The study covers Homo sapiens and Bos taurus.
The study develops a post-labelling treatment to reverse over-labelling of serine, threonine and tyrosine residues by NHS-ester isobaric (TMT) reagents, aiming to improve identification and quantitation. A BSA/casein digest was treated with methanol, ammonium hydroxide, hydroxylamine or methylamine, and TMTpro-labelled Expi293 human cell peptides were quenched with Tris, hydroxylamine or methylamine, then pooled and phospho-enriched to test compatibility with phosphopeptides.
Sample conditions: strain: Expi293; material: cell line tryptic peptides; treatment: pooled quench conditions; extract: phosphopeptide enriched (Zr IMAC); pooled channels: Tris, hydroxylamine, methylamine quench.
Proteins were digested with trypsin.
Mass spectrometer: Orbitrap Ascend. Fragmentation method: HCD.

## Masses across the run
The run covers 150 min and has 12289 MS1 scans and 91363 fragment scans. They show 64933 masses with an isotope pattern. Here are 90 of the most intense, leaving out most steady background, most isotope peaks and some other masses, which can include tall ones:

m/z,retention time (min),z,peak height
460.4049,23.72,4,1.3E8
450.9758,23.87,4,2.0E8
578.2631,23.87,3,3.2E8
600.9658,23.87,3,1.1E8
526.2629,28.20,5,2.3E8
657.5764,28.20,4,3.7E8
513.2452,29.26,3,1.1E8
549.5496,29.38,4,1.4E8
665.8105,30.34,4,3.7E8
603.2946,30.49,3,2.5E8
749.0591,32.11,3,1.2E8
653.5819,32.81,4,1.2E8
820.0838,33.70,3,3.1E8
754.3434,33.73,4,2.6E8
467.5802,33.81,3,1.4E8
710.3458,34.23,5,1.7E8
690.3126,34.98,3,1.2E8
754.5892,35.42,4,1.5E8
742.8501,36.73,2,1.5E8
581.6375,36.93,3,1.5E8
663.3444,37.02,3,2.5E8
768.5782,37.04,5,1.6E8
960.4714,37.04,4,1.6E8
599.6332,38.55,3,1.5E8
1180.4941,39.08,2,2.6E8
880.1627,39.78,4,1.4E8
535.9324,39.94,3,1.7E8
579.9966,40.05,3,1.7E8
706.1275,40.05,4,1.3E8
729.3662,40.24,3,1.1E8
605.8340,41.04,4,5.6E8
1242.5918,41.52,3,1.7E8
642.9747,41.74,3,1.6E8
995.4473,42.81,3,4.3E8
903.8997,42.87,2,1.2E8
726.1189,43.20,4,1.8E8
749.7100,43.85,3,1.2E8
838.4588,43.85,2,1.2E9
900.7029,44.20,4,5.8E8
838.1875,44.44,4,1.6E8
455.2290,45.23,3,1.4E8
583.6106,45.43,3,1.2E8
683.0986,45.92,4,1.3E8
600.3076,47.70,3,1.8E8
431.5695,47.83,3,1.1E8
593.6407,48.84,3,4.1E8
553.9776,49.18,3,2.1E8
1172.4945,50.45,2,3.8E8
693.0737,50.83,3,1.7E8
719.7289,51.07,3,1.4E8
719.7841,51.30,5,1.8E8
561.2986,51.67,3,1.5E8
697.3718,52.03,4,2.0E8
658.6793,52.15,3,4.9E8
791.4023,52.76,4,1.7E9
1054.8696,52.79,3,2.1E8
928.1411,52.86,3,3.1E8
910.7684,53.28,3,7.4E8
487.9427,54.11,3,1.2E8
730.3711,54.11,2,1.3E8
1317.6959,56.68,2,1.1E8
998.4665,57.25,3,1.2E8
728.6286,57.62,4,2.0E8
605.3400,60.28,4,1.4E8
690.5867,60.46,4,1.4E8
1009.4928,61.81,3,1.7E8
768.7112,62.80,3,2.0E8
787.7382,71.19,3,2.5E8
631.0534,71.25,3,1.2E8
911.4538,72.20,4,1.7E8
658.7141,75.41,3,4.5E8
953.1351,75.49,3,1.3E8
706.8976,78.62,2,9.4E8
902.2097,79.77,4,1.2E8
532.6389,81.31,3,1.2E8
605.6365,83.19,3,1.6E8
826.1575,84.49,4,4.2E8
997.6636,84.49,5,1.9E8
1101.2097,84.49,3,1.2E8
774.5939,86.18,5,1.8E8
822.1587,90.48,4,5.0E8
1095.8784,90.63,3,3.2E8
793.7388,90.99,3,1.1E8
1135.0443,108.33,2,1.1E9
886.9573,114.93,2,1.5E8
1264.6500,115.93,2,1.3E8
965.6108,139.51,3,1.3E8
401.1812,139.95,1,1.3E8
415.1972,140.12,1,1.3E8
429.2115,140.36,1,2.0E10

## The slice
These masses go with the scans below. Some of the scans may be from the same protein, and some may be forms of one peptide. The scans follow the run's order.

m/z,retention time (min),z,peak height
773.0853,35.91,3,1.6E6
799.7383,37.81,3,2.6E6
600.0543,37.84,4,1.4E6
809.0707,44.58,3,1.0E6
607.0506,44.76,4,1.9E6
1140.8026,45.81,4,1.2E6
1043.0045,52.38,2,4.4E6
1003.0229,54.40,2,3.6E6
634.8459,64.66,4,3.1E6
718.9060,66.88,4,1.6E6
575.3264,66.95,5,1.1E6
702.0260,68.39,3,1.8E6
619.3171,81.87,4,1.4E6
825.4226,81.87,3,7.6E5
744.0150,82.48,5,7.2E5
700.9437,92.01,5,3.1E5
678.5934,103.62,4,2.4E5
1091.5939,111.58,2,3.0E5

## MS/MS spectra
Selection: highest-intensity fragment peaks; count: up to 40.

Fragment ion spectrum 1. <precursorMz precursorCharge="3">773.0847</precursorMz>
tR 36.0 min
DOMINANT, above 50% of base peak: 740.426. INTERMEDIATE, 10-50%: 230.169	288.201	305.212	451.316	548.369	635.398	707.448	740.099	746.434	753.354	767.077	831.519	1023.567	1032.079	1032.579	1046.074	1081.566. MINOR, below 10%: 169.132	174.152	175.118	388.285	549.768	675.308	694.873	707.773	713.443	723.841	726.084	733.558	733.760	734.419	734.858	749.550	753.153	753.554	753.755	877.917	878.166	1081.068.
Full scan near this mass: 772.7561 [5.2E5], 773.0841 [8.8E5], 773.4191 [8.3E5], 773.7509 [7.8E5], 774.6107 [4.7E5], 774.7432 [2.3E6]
Sequence: [+304.2071]-RRSGEQITSS[+79.9663]PVSPK[+304.2071] (60%); [+304.2071]-RRS[+79.9663]GEQITSSPVSPK[+304.2071] (20%); [+304.2071]-RRSGEQITS[+79.9663]SPVSPK[+304.2071] (5%); another sequence or form (15%)
From: Inositol hexakisphosphate and diphosphoinositol-pentakisphosphate kinase 2 (PPIP5K2, O43314)
Peaks accounted for (first sequence): 451.32 -> y1 | 548.37 -> y2 | 635.40 -> y3 | 831.52 -> y5 | 694.87 -> b10-H3PO4++ | 734.86 -> b10-H2O++ | 740.43 -> parent-H3PO4+++ | 767.08 -> parent-H2O+++ | 305.21 -> tag ion

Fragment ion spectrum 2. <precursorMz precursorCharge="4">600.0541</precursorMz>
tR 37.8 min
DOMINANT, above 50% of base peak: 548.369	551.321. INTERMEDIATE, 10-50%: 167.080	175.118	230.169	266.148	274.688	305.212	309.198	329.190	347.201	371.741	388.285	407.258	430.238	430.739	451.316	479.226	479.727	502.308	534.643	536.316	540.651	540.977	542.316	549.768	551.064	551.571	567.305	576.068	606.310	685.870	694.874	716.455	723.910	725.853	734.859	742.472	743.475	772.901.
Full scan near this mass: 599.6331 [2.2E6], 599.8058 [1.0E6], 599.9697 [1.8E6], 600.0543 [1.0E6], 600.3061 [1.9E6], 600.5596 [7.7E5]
Sequence: [+304.2071]-RRS[+79.9663]GEQITSSPVS[+79.9663]PK[+304.2071] (70%); [+304.2071]-RRSGEQITSS[+79.9663]PVS[+79.9663]PK[+304.2071] (20%)
From: Inositol hexakisphosphate and diphosphoinositol-pentakisphosphate kinase 2 (PPIP5K2, O43314)
Peaks accounted for (first sequence): 451.32 -> y1 | 548.37 -> y2 | 274.69 -> y2++ | 549.77 -> b6++ | 606.31 -> b7++ | 309.20 -> y3-H3PO4++ | 716.46 -> y4-H3PO4 | 407.26 -> y5-H3PO4++ | 694.87 -> b10-H3PO4++ | 734.86 -> b10-H2O++ | 305.21 -> tag ion

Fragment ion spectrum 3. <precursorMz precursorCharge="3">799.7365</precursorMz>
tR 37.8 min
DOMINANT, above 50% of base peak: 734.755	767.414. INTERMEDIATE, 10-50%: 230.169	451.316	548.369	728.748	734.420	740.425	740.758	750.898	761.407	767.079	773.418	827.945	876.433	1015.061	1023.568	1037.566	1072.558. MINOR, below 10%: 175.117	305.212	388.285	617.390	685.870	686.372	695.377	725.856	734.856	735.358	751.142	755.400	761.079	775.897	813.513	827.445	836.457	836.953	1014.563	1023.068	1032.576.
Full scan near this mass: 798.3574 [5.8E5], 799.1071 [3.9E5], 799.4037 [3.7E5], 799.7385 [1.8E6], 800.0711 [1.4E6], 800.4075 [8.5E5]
Sequence: [+304.2071]-RRSGEQITSS[+79.9663]PVS[+79.9663]PK[+304.2071] (55%); [+304.2071]-RRSGEQITS[+79.9663]SPVS[+79.9663]PK[+304.2071] (15%); [+304.2071]-RRSGEQITS[+79.9663]S[+79.9663]PVSPK[+304.2071] (5%); [+304.2071]-RRSGEQIT[+79.9663]SSPVS[+79.9663]PK[+304.2071] (5%); another sequence or form (20%)
From: Inositol hexakisphosphate and diphosphoinositol-pentakisphosphate kinase 2 (PPIP5K2, O43314)
Peaks accounted for (first sequence): 451.32 -> y1 | 548.37 -> y2 | 617.39 -> y3-H3PO4 | 813.51 -> y5-H3PO4 | 734.86 -> b10-H2O++ | 735.36 -> b10-NH3++ | 876.43 -> b13-H3PO4++ | 767.08 -> parent-H3PO4+++ | 305.21 -> tag ion | 767.41 -> parent-H3PO4+++ isotope

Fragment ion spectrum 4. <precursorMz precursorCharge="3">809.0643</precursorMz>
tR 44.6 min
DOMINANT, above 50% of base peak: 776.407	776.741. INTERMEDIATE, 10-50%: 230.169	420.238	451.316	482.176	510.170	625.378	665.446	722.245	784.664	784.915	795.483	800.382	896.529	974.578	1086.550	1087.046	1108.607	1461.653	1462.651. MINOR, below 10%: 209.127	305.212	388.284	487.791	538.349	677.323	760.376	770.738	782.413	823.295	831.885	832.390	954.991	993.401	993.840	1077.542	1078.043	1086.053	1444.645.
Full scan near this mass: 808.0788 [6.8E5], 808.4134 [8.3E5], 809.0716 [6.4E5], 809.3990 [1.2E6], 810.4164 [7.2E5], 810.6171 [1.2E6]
Sequence: [+304.2071]-DHS[+79.9663]NNDREVPPDLTK[+304.2071] (90%)
From: THO complex subunit 2 (THOC2, Q8NI27)
Peaks accounted for: 451.32 -> y1 | 665.45 -> y3 | 974.58 -> y6 | 487.79 -> y6++ | 420.24 -> b1 | 677.32 -> b9-H3PO4++ | 831.89 -> b12-H3PO4++ | 776.41 -> parent-H3PO4+++ | 305.21 -> tag ion | 776.74 -> parent-H3PO4+++ isotope | 832.39 -> b12-H3PO4++ isotope

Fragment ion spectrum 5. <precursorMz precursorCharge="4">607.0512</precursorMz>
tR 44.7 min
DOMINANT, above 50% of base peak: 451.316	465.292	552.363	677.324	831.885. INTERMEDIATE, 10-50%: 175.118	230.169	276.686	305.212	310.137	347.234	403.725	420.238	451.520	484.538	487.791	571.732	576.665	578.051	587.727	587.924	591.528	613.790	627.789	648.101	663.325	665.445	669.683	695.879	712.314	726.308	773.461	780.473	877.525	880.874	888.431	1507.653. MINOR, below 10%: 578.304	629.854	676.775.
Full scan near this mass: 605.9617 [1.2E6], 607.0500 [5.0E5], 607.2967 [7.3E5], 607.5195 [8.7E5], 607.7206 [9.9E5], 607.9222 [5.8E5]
The same neutral mass as scan 4, in a different charge state and at about the same time. The peaks in common include that scan's b1, y1, y3 and y6++.
Sequence: [+304.2071]-DHS[+79.9663]NNDREVPPDLTK[+304.2071] (99%)
From: THO complex subunit 2 (THOC2, Q8NI27)
Peaks accounted for: 451.32 -> y1 | 552.36 -> y2 | 276.69 -> y2++ | 665.45 -> y3 | 780.47 -> y4 | 877.53 -> y5 | 487.79 -> y6++ | 420.24 -> b1 | 676.78 -> b8++ | 451.52 -> b8+++ | 726.31 -> b9++ | 484.54 -> b9+++ | 880.87 -> b12++ | 627.79 -> b8-H3PO4++ | 677.32 -> b9-H3PO4++ | 831.89 -> b12-H3PO4++ | 888.43 -> b13-H3PO4++ | 310.14 -> PPD internal | 305.21 -> tag ion

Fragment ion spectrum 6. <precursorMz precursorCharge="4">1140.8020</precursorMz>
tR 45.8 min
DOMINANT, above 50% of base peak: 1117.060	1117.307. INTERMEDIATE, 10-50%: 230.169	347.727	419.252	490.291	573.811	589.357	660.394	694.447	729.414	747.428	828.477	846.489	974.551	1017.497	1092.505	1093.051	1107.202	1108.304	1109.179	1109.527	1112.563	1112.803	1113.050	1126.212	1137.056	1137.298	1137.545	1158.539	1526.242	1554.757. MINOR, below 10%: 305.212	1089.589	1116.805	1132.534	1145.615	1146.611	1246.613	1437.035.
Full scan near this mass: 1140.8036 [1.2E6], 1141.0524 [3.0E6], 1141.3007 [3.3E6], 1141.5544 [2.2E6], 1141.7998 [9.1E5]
Sequence: [+304.2071]-NAVASVQNGPGGGPSSSSIGSASK[+304.2071]SDESS[+79.9663]TEETDK[+304.2071]SR (15%); [+304.2071]-NAVASVQNGPGGGPSSSSIGSASK[+304.2071]SDES[+79.9663]STEETDK[+304.2071]SR (15%); [+304.2071]-NAVASVQNGPGGGPSSSSIGSASK[+304.2071]SDESSTEET[+79.9663]DK[+304.2071]SR (5%); [+304.2071]-NAVASVQNGPGGGPSSSSIGSASK[+304.2071]SDESST[+79.9663]EETDK[+304.2071]SR (5%); another sequence or form (60%)
From: THO complex subunit 2 (THOC2, Q8NI27), if the peptide is right
Peaks accounted for (first sequence): 694.45 -> y3 | 347.73 -> y3++ | 419.25 -> b1 | 490.29 -> b2 | 589.36 -> b3 | 660.39 -> b4 | 747.43 -> b5 | 846.49 -> b6 | 974.55 -> b7 | 1145.62 -> b9 | 1554.76 -> y11-H3PO4 | 729.41 -> b5-H2O | 828.48 -> b6-H2O | 305.21 -> tag ion | 1146.61 -> b9 isotope

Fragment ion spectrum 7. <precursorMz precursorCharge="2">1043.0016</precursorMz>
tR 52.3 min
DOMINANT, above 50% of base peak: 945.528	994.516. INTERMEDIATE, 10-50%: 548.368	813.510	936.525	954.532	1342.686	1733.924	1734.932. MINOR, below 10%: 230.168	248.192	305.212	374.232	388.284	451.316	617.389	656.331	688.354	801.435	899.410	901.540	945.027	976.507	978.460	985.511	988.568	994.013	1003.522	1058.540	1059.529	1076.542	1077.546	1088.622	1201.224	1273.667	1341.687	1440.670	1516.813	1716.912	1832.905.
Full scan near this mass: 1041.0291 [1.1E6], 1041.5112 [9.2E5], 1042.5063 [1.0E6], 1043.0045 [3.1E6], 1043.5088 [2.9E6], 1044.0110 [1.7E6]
Sequence: [+304.2071]-S[+79.9663]GEQITSSPVS[+79.9663]PK[+304.2071] (99%)
From: Inositol hexakisphosphate and diphosphoinositol-pentakisphosphate kinase 2 (PPIP5K2, O43314)
Peaks accounted for: 451.32 -> y1 | 548.37 -> y2 | 899.41 -> b5 | 617.39 -> y3-H3PO4 | 813.51 -> y5-H3PO4 | 1088.62 -> y8-H3PO4 | 688.35 -> b4-H3PO4 | 801.44 -> b5-H3PO4 | 1076.54 -> b8-H3PO4 | 994.01 -> parent-H3PO4++ | 305.21 -> tag ion | 1077.55 -> b8-H3PO4 isotope

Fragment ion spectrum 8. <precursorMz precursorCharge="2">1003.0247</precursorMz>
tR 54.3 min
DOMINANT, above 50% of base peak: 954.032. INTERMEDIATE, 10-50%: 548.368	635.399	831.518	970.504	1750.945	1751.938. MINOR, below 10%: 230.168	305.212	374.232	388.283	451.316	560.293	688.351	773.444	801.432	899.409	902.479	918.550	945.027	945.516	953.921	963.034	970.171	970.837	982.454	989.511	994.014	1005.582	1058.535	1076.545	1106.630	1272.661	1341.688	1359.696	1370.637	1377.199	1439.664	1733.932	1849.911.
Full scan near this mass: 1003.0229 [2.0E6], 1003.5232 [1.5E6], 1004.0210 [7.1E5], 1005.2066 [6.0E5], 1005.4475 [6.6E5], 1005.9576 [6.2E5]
Against scan 7, this peptide measures about 79.95 Da lighter. The peaks in common include that scan's b5, y1 and y2.
Sequence: [+304.2071]-S[+79.9663]GEQITSSPVSPK[+304.2071] (99%)
From: Inositol hexakisphosphate and diphosphoinositol-pentakisphosphate kinase 2 (PPIP5K2, O43314)
Peaks accounted for: 451.32 -> y1 | 548.37 -> y2 | 635.40 -> y3 | 831.52 -> y5 | 918.55 -> y6 | 1005.58 -> y7 | 1106.63 -> y8 | 899.41 -> b5 | 1370.64 -> b10 | 560.29 -> b3-H3PO4 | 688.35 -> b4-H3PO4 | 801.43 -> b5-H3PO4 | 902.48 -> b6-H3PO4 | 982.45 -> b6-H2O | 989.51 -> b7-H3PO4 | 1076.55 -> b8-H3PO4 | 1272.66 -> b10-H3PO4 | 1359.70 -> b11-H3PO4 | 1439.66 -> b11-H2O | 954.03 -> parent-H3PO4++ | 994.01 -> parent-H2O++ | 305.21 -> tag ion

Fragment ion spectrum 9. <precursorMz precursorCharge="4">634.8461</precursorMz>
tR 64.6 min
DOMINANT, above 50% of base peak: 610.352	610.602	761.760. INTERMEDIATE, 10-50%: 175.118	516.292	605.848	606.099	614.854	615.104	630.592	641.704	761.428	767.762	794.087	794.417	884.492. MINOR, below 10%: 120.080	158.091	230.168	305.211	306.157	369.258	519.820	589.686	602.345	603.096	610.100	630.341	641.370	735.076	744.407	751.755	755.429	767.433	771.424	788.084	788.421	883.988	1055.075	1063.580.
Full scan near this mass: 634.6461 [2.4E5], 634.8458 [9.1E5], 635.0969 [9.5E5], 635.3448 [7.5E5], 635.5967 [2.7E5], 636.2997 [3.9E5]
Sequence: [+304.2071]-K[+304.2071]TAEISSTALRSS[+79.9663]PIMR (50%); [+304.2071]-K[+304.2071]TAEISSTALRS[+79.9663]SPIMR (10%); [+304.2071]-K[+304.2071]TAEIS[+79.9663]STALRSSPIMR (10%); [+304.2071]-K[+304.2071]TAEISS[+79.9663]TALRSSPIMR (10%); another sequence or form (20%)
From: Inositol hexakisphosphate and diphosphoinositol-pentakisphosphate kinase 2 (PPIP5K2, O43314)
Peaks accounted for (first sequence): 175.12 -> y1 | 306.16 -> y2 | 516.29 -> y4 | 369.26 -> b1++ | 519.82 -> b4++ | 589.69 -> b11+++ | 744.41 -> b15+++ | 788.08 -> b16+++ | 158.09 -> y1-NH3 | 610.35 -> parent-H3PO4++++ | 630.34 -> parent-H2O++++ | 630.59 -> parent-NH3++++ | 305.21 -> tag ion | 610.60 -> parent-H3PO4++++ isotope | 788.42 -> b16+++ isotope

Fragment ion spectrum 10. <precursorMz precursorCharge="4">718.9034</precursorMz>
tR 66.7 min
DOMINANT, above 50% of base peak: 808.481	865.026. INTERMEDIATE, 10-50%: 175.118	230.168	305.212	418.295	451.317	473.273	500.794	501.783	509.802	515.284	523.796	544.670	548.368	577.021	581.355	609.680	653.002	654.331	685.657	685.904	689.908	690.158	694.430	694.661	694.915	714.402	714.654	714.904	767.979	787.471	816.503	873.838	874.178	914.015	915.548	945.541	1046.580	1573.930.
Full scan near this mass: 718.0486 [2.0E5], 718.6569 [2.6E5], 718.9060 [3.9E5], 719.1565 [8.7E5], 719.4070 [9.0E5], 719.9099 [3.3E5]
Sequence: [+304.2071]-LYINHTPPPLSK[+304.2071]S[+79.9663]K[+304.2071]ER (50%); [+304.2071]-LYINHTPPPLS[+79.9663]K[+304.2071]SK[+304.2071]ER (50%)
From: THO complex subunit 2 (THOC2, Q8NI27)
Peaks accounted for (first sequence): 175.12 -> y1 | 914.02 -> y10++ | 609.68 -> y10+++ | 418.30 -> b1 | 581.36 -> b2 | 808.48 -> b4 | 945.54 -> b5 | 473.27 -> b5++ | 1046.58 -> b6 | 523.80 -> b6++ | 767.98 -> y8-H3PO4++ | 816.50 -> y9-H3PO4++ | 865.03 -> y10-H3PO4++ | 915.55 -> y11-H3PO4++ | 515.28 -> b6-NH3++ | 714.40 -> parent-H2O++++ | 714.65 -> parent-NH3++++ | 305.21 -> tag ion | 714.90 -> parent-NH3++++ isotope

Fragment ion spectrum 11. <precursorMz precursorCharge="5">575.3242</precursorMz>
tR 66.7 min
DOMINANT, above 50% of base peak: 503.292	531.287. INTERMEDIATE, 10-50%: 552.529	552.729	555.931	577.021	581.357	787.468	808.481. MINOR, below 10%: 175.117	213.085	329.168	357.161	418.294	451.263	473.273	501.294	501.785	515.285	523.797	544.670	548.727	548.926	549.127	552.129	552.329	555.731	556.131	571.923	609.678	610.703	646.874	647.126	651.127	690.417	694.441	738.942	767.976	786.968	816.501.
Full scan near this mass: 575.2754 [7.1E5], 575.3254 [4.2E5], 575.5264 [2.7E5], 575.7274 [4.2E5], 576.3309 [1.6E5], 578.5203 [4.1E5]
Sequence: [+304.2071]-LYINHTPPPLSK[+304.2071]S[+79.9663]K[+304.2071]ER (50%); [+304.2071]-LYINHTPPPLS[+79.9663]K[+304.2071]SK[+304.2071]ER (45%)
From: THO complex subunit 2 (THOC2, Q8NI27)
Peaks accounted for (first sequence): 175.12 -> y1 | 609.68 -> y10+++ | 418.29 -> b1 | 581.36 -> b2 | 694.44 -> b3 | 808.48 -> b4 | 473.27 -> b5++ | 523.80 -> b6++ | 767.98 -> y8-H3PO4++ | 816.50 -> y9-H3PO4++ | 515.29 -> b6-NH3++ | 555.73 -> parent-H3PO4^5 | 571.92 -> parent-NH3^5 | 555.93 -> parent-H3PO4^5 isotope | 556.13 -> parent-H3PO4^5 2nd isotope

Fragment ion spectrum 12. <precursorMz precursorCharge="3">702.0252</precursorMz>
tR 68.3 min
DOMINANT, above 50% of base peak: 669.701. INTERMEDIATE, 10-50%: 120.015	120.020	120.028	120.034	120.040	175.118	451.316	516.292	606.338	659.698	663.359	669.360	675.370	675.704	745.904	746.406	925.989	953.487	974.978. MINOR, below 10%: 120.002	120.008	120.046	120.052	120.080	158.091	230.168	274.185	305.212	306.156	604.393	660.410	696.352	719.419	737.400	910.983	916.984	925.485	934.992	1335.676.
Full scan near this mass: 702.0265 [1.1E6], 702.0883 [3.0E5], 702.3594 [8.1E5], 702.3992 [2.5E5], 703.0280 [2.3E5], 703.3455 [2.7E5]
Sequence: [+304.2071]-TAEISSTALRSS[+79.9663]PIMR (65%); [+304.2071]-TAEIS[+79.9663]STALRSSPIMR (10%); [+304.2071]-TAEISSTALRS[+79.9663]SPIMR (5%); [+304.2071]-TAEISS[+79.9663]TALRSSPIMR (5%)
From: Inositol hexakisphosphate and diphosphoinositol-pentakisphosphate kinase 2 (PPIP5K2, O43314)
Peaks accounted for (first sequence): 175.12 -> y1 | 306.16 -> y2 | 516.29 -> y4 | 606.34 -> b3 | 719.42 -> b4 | 158.09 -> y1-NH3 | 745.90 -> b12-H3PO4++ | 696.35 -> parent-NH3+++ | 305.21 -> tag ion | 746.41 -> b12-H3PO4++ isotope

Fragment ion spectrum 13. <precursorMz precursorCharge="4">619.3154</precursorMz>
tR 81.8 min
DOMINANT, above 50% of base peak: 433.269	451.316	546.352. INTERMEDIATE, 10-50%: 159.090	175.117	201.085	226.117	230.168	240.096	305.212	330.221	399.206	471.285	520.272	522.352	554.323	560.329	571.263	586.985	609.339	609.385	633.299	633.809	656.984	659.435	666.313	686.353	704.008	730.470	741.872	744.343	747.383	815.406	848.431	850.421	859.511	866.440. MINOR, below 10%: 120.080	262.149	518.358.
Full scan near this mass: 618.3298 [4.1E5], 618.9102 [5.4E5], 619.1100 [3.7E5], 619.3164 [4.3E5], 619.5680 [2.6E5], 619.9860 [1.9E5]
Sequence: [+304.2071]-QLLAEQVSSHITSS[+79.9663]PLHSR (75%); [+304.2071]-QLLAEQVSSHITS[+79.9663]SPLHSR (15%); [+304.2071]-QLLAEQVSSHIT[+79.9663]SSPLHSR (5%)
From: Syntaxin-16 (STX16, O14662)
Peaks accounted for (first sequence): 175.12 -> y1 | 262.15 -> y2 | 399.21 -> y3 | 609.34 -> y5 | 744.34 -> y13++ | 433.27 -> b1 | 546.35 -> b2 | 659.44 -> b3 | 730.47 -> b4 | 859.51 -> b5 | 866.44 -> y8-H3PO4 | 518.36 -> a2 | 201.09 -> AE internal | 305.21 -> tag ion

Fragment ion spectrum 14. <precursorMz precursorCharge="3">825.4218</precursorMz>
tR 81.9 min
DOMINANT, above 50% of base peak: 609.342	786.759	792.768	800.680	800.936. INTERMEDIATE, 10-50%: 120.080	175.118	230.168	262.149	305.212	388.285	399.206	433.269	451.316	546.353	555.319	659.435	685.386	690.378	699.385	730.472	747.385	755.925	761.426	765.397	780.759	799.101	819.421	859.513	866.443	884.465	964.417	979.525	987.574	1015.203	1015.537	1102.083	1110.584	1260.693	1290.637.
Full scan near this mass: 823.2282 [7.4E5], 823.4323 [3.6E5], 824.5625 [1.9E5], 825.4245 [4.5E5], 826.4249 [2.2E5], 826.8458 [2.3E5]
Sequence: [+304.2071]-QLLAEQVSSHITSS[+79.9663]PLHSR (95%)
From: Syntaxin-16 (STX16, O14662)
Peaks accounted for: 175.12 -> y1 | 262.15 -> y2 | 399.21 -> y3 | 609.34 -> y5 | 964.42 -> y8 | 433.27 -> b1 | 546.35 -> b2 | 659.44 -> b3 | 730.47 -> b4 | 859.51 -> b5 | 987.57 -> b6 | 1260.69 -> b9 | 699.39 -> b10++ | 755.93 -> b11++ | 765.40 -> y7-H3PO4 | 866.44 -> y8-H3PO4 | 979.53 -> y9-H3PO4 | 1290.64 -> y12-H3PO4 | 690.38 -> b10-H2O++ | 792.77 -> parent-H3PO4+++ | 819.42 -> parent-H2O+++ | 305.21 -> tag ion

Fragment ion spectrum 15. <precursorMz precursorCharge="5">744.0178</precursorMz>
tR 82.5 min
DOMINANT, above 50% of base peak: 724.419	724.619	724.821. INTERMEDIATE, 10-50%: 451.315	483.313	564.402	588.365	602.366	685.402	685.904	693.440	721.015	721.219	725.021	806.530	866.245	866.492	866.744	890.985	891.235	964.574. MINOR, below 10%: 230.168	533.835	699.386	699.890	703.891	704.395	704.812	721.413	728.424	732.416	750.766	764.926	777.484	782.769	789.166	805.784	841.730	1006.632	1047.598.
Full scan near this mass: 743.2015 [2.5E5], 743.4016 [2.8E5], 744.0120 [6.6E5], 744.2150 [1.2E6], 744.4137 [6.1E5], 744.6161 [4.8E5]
Sequence: [+304.2071]-K[+304.2071]IDTHPS[+79.9663]PSHSSTVK[+304.2071]DSLIELK[+304.2071] (95%)
From: THO complex subunit 2 (THOC2, Q8NI27)
Peaks accounted for: 451.32 -> y1 | 564.40 -> y2 | 693.44 -> y3 | 806.53 -> y4 | 1006.63 -> y6 | 777.48 -> y8++ | 964.57 -> y12++ | 483.31 -> b3++ | 533.84 -> b4++ | 602.37 -> b5++ | 685.40 -> b7-H3PO4++ | 724.42 -> parent-H3PO4^5 | 685.90 -> b7-H3PO4++ isotope | 724.62 -> parent-H3PO4^5 isotope | 724.82 -> parent-H3PO4^5 2nd isotope | 725.02 -> parent-H3PO4^5 3rd isotope

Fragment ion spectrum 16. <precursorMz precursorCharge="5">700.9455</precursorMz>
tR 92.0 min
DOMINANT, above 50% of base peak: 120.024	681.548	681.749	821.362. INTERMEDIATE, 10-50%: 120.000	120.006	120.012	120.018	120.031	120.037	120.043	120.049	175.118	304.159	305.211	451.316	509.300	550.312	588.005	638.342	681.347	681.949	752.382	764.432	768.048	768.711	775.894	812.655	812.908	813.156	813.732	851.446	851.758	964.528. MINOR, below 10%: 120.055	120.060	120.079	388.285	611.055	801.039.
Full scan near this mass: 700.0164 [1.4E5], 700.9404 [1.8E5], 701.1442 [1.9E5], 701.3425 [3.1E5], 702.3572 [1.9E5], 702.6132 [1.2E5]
Sequence: [+304.2071]-GFENVIHDK[+304.2071]LPLQES[+79.9663]EEEEREER (90%)
From: Nuclear autoantigen Sp-100 (SP100, P23497)
Peaks accounted for: 175.12 -> y1 | 304.16 -> y2 | 509.30 -> b2 | 638.34 -> b3 | 752.38 -> b4 | 851.45 -> b5 | 964.53 -> b6 | 550.31 -> b9+++ | 588.01 -> b10+++ | 821.36 -> y13-H3PO4++ | 681.35 -> parent-H3PO4^5 | 120.08 -> imm F | 305.21 -> tag ion | 681.55 -> parent-H3PO4^5 isotope | 681.75 -> parent-H3PO4^5 2nd isotope | 681.95 -> parent-H3PO4^5 3rd isotope

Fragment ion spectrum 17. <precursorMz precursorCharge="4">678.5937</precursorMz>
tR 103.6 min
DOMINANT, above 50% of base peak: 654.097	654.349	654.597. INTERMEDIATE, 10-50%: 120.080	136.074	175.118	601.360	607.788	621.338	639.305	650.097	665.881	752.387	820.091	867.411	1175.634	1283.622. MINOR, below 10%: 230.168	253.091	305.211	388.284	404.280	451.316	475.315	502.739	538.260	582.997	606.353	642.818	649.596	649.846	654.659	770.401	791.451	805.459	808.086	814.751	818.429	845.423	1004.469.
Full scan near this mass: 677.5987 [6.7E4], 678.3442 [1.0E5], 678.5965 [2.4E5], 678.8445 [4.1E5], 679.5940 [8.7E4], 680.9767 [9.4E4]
Sequence: [+304.2071]-VAMYK[+304.2071]EPS[+79.9663]LHDLTEFSR (99%)
From: Fibroblast growth factor 13 (FGF13, Q92913)
Peaks accounted for: 175.12 -> y1 | 538.26 -> y4 | 639.31 -> y5 | 752.39 -> y6 | 867.41 -> y7 | 1004.47 -> y8 | 502.74 -> y8++ | 404.28 -> b1 | 475.32 -> b2 | 606.35 -> b3 | 601.36 -> b5++ | 665.88 -> b6++ | 1283.62 -> y11-H3PO4 | 805.46 -> b9-H3PO4++ | 654.10 -> parent-H3PO4++++ | 253.09 -> HD internal | 120.08 -> imm F | 136.07 -> imm Y | 305.21 -> tag ion | 654.35 -> parent-H3PO4++++ isotope | 654.60 -> parent-H3PO4++++ 2nd isotope

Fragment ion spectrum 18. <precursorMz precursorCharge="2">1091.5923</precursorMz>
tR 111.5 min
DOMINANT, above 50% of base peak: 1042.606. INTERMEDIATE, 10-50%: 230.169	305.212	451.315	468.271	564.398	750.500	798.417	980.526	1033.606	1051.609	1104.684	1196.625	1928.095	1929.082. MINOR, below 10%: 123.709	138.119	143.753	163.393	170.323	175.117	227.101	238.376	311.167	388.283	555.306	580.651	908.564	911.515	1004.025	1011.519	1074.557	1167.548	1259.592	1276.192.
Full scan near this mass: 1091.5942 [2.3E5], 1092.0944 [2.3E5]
Sequence: [+304.2071]-YSVGSLS[+79.9663]PVSASVLK[+304.2071] (99%)
From: Protein DBF4 homolog A (DBF4, Q9UBU7)
Peaks accounted for: 451.32 -> y1 | 564.40 -> y2 | 750.50 -> y4 | 908.56 -> y6 | 1104.68 -> y8 | 468.27 -> b1 | 555.31 -> b2 | 798.42 -> b5 | 911.52 -> b6 | 980.53 -> b7-H3PO4 | 1042.61 -> parent-H3PO4++ | 305.21 -> tag ion

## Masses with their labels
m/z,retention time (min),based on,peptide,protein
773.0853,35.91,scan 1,[+304.2071]-RRSGEQITSS[+79.9663]PVSPK[+304.2071] (site uncertain),PPIP5K2
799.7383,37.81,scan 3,[+304.2071]-RRSGEQITSS[+79.9663]PVS[+79.9663]PK[+304.2071] (site uncertain),PPIP5K2
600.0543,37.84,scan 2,[+304.2071]-RRS[+79.9663]GEQITSSPVS[+79.9663]PK[+304.2071] (site uncertain),PPIP5K2
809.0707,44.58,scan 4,[+304.2071]-DHS[+79.9663]NNDREVPPDLTK[+304.2071],THOC2
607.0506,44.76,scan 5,[+304.2071]-DHS[+79.9663]NNDREVPPDLTK[+304.2071],THOC2
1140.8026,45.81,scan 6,[+304.2071]-NAVASVQNGPGGGPSSSSIGSASK[+304.2071]SDESS[+79.9663]TEETDK[+304.2071]SR (only a guess),"THOC2, if the peptide is right"
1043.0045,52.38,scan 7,[+304.2071]-S[+79.9663]GEQITSSPVS[+79.9663]PK[+304.2071],PPIP5K2
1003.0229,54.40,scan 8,[+304.2071]-S[+79.9663]GEQITSSPVSPK[+304.2071],PPIP5K2
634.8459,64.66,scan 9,[+304.2071]-K[+304.2071]TAEISSTALRSS[+79.9663]PIMR (site uncertain),PPIP5K2
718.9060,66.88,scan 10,[+304.2071]-LYINHTPPPLSK[+304.2071]S[+79.9663]K[+304.2071]ER (site uncertain),THOC2
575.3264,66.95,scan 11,[+304.2071]-LYINHTPPPLSK[+304.2071]S[+79.9663]K[+304.2071]ER (site uncertain),THOC2
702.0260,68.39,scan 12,[+304.2071]-TAEISSTALRSS[+79.9663]PIMR (site uncertain),PPIP5K2
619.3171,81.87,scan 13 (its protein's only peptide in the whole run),[+304.2071]-QLLAEQVSSHITSS[+79.9663]PLHSR (site uncertain),STX16 (rests on one peptide)
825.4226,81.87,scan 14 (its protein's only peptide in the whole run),[+304.2071]-QLLAEQVSSHITSS[+79.9663]PLHSR,STX16 (rests on one peptide)
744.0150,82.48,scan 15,[+304.2071]-K[+304.2071]IDTHPS[+79.9663]PSHSSTVK[+304.2071]DSLIELK[+304.2071],THOC2
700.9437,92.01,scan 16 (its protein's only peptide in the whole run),[+304.2071]-GFENVIHDK[+304.2071]LPLQES[+79.9663]EEEEREER,SP100 (rests on one peptide)
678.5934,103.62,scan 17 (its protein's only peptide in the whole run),[+304.2071]-VAMYK[+304.2071]EPS[+79.9663]LHDLTEFSR,FGF13 (rests on one peptide)
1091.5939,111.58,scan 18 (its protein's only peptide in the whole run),[+304.2071]-YSVGSLS[+79.9663]PVSASVLK[+304.2071],DBF4 (rests on one peptide)

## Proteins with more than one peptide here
- Scans 1, 2, 3, 7, 8, 9 and 12: 4 peptides of Inositol hexakisphosphate and diphosphoinositol-pentakisphosphate kinase 2 (PPIP5K2, O43314). These scans cover residues 1004-1018 and 1160-1176 of its 1243 residues.
- Scans 4, 5, 10, 11 and 15: 3 peptides of THO complex subunit 2 (THOC2, Q8NI27). These scans cover residues 1411-1432, 1438-1453 and 1484-1498 of its 1593 residues. Scan 6 may belong here too.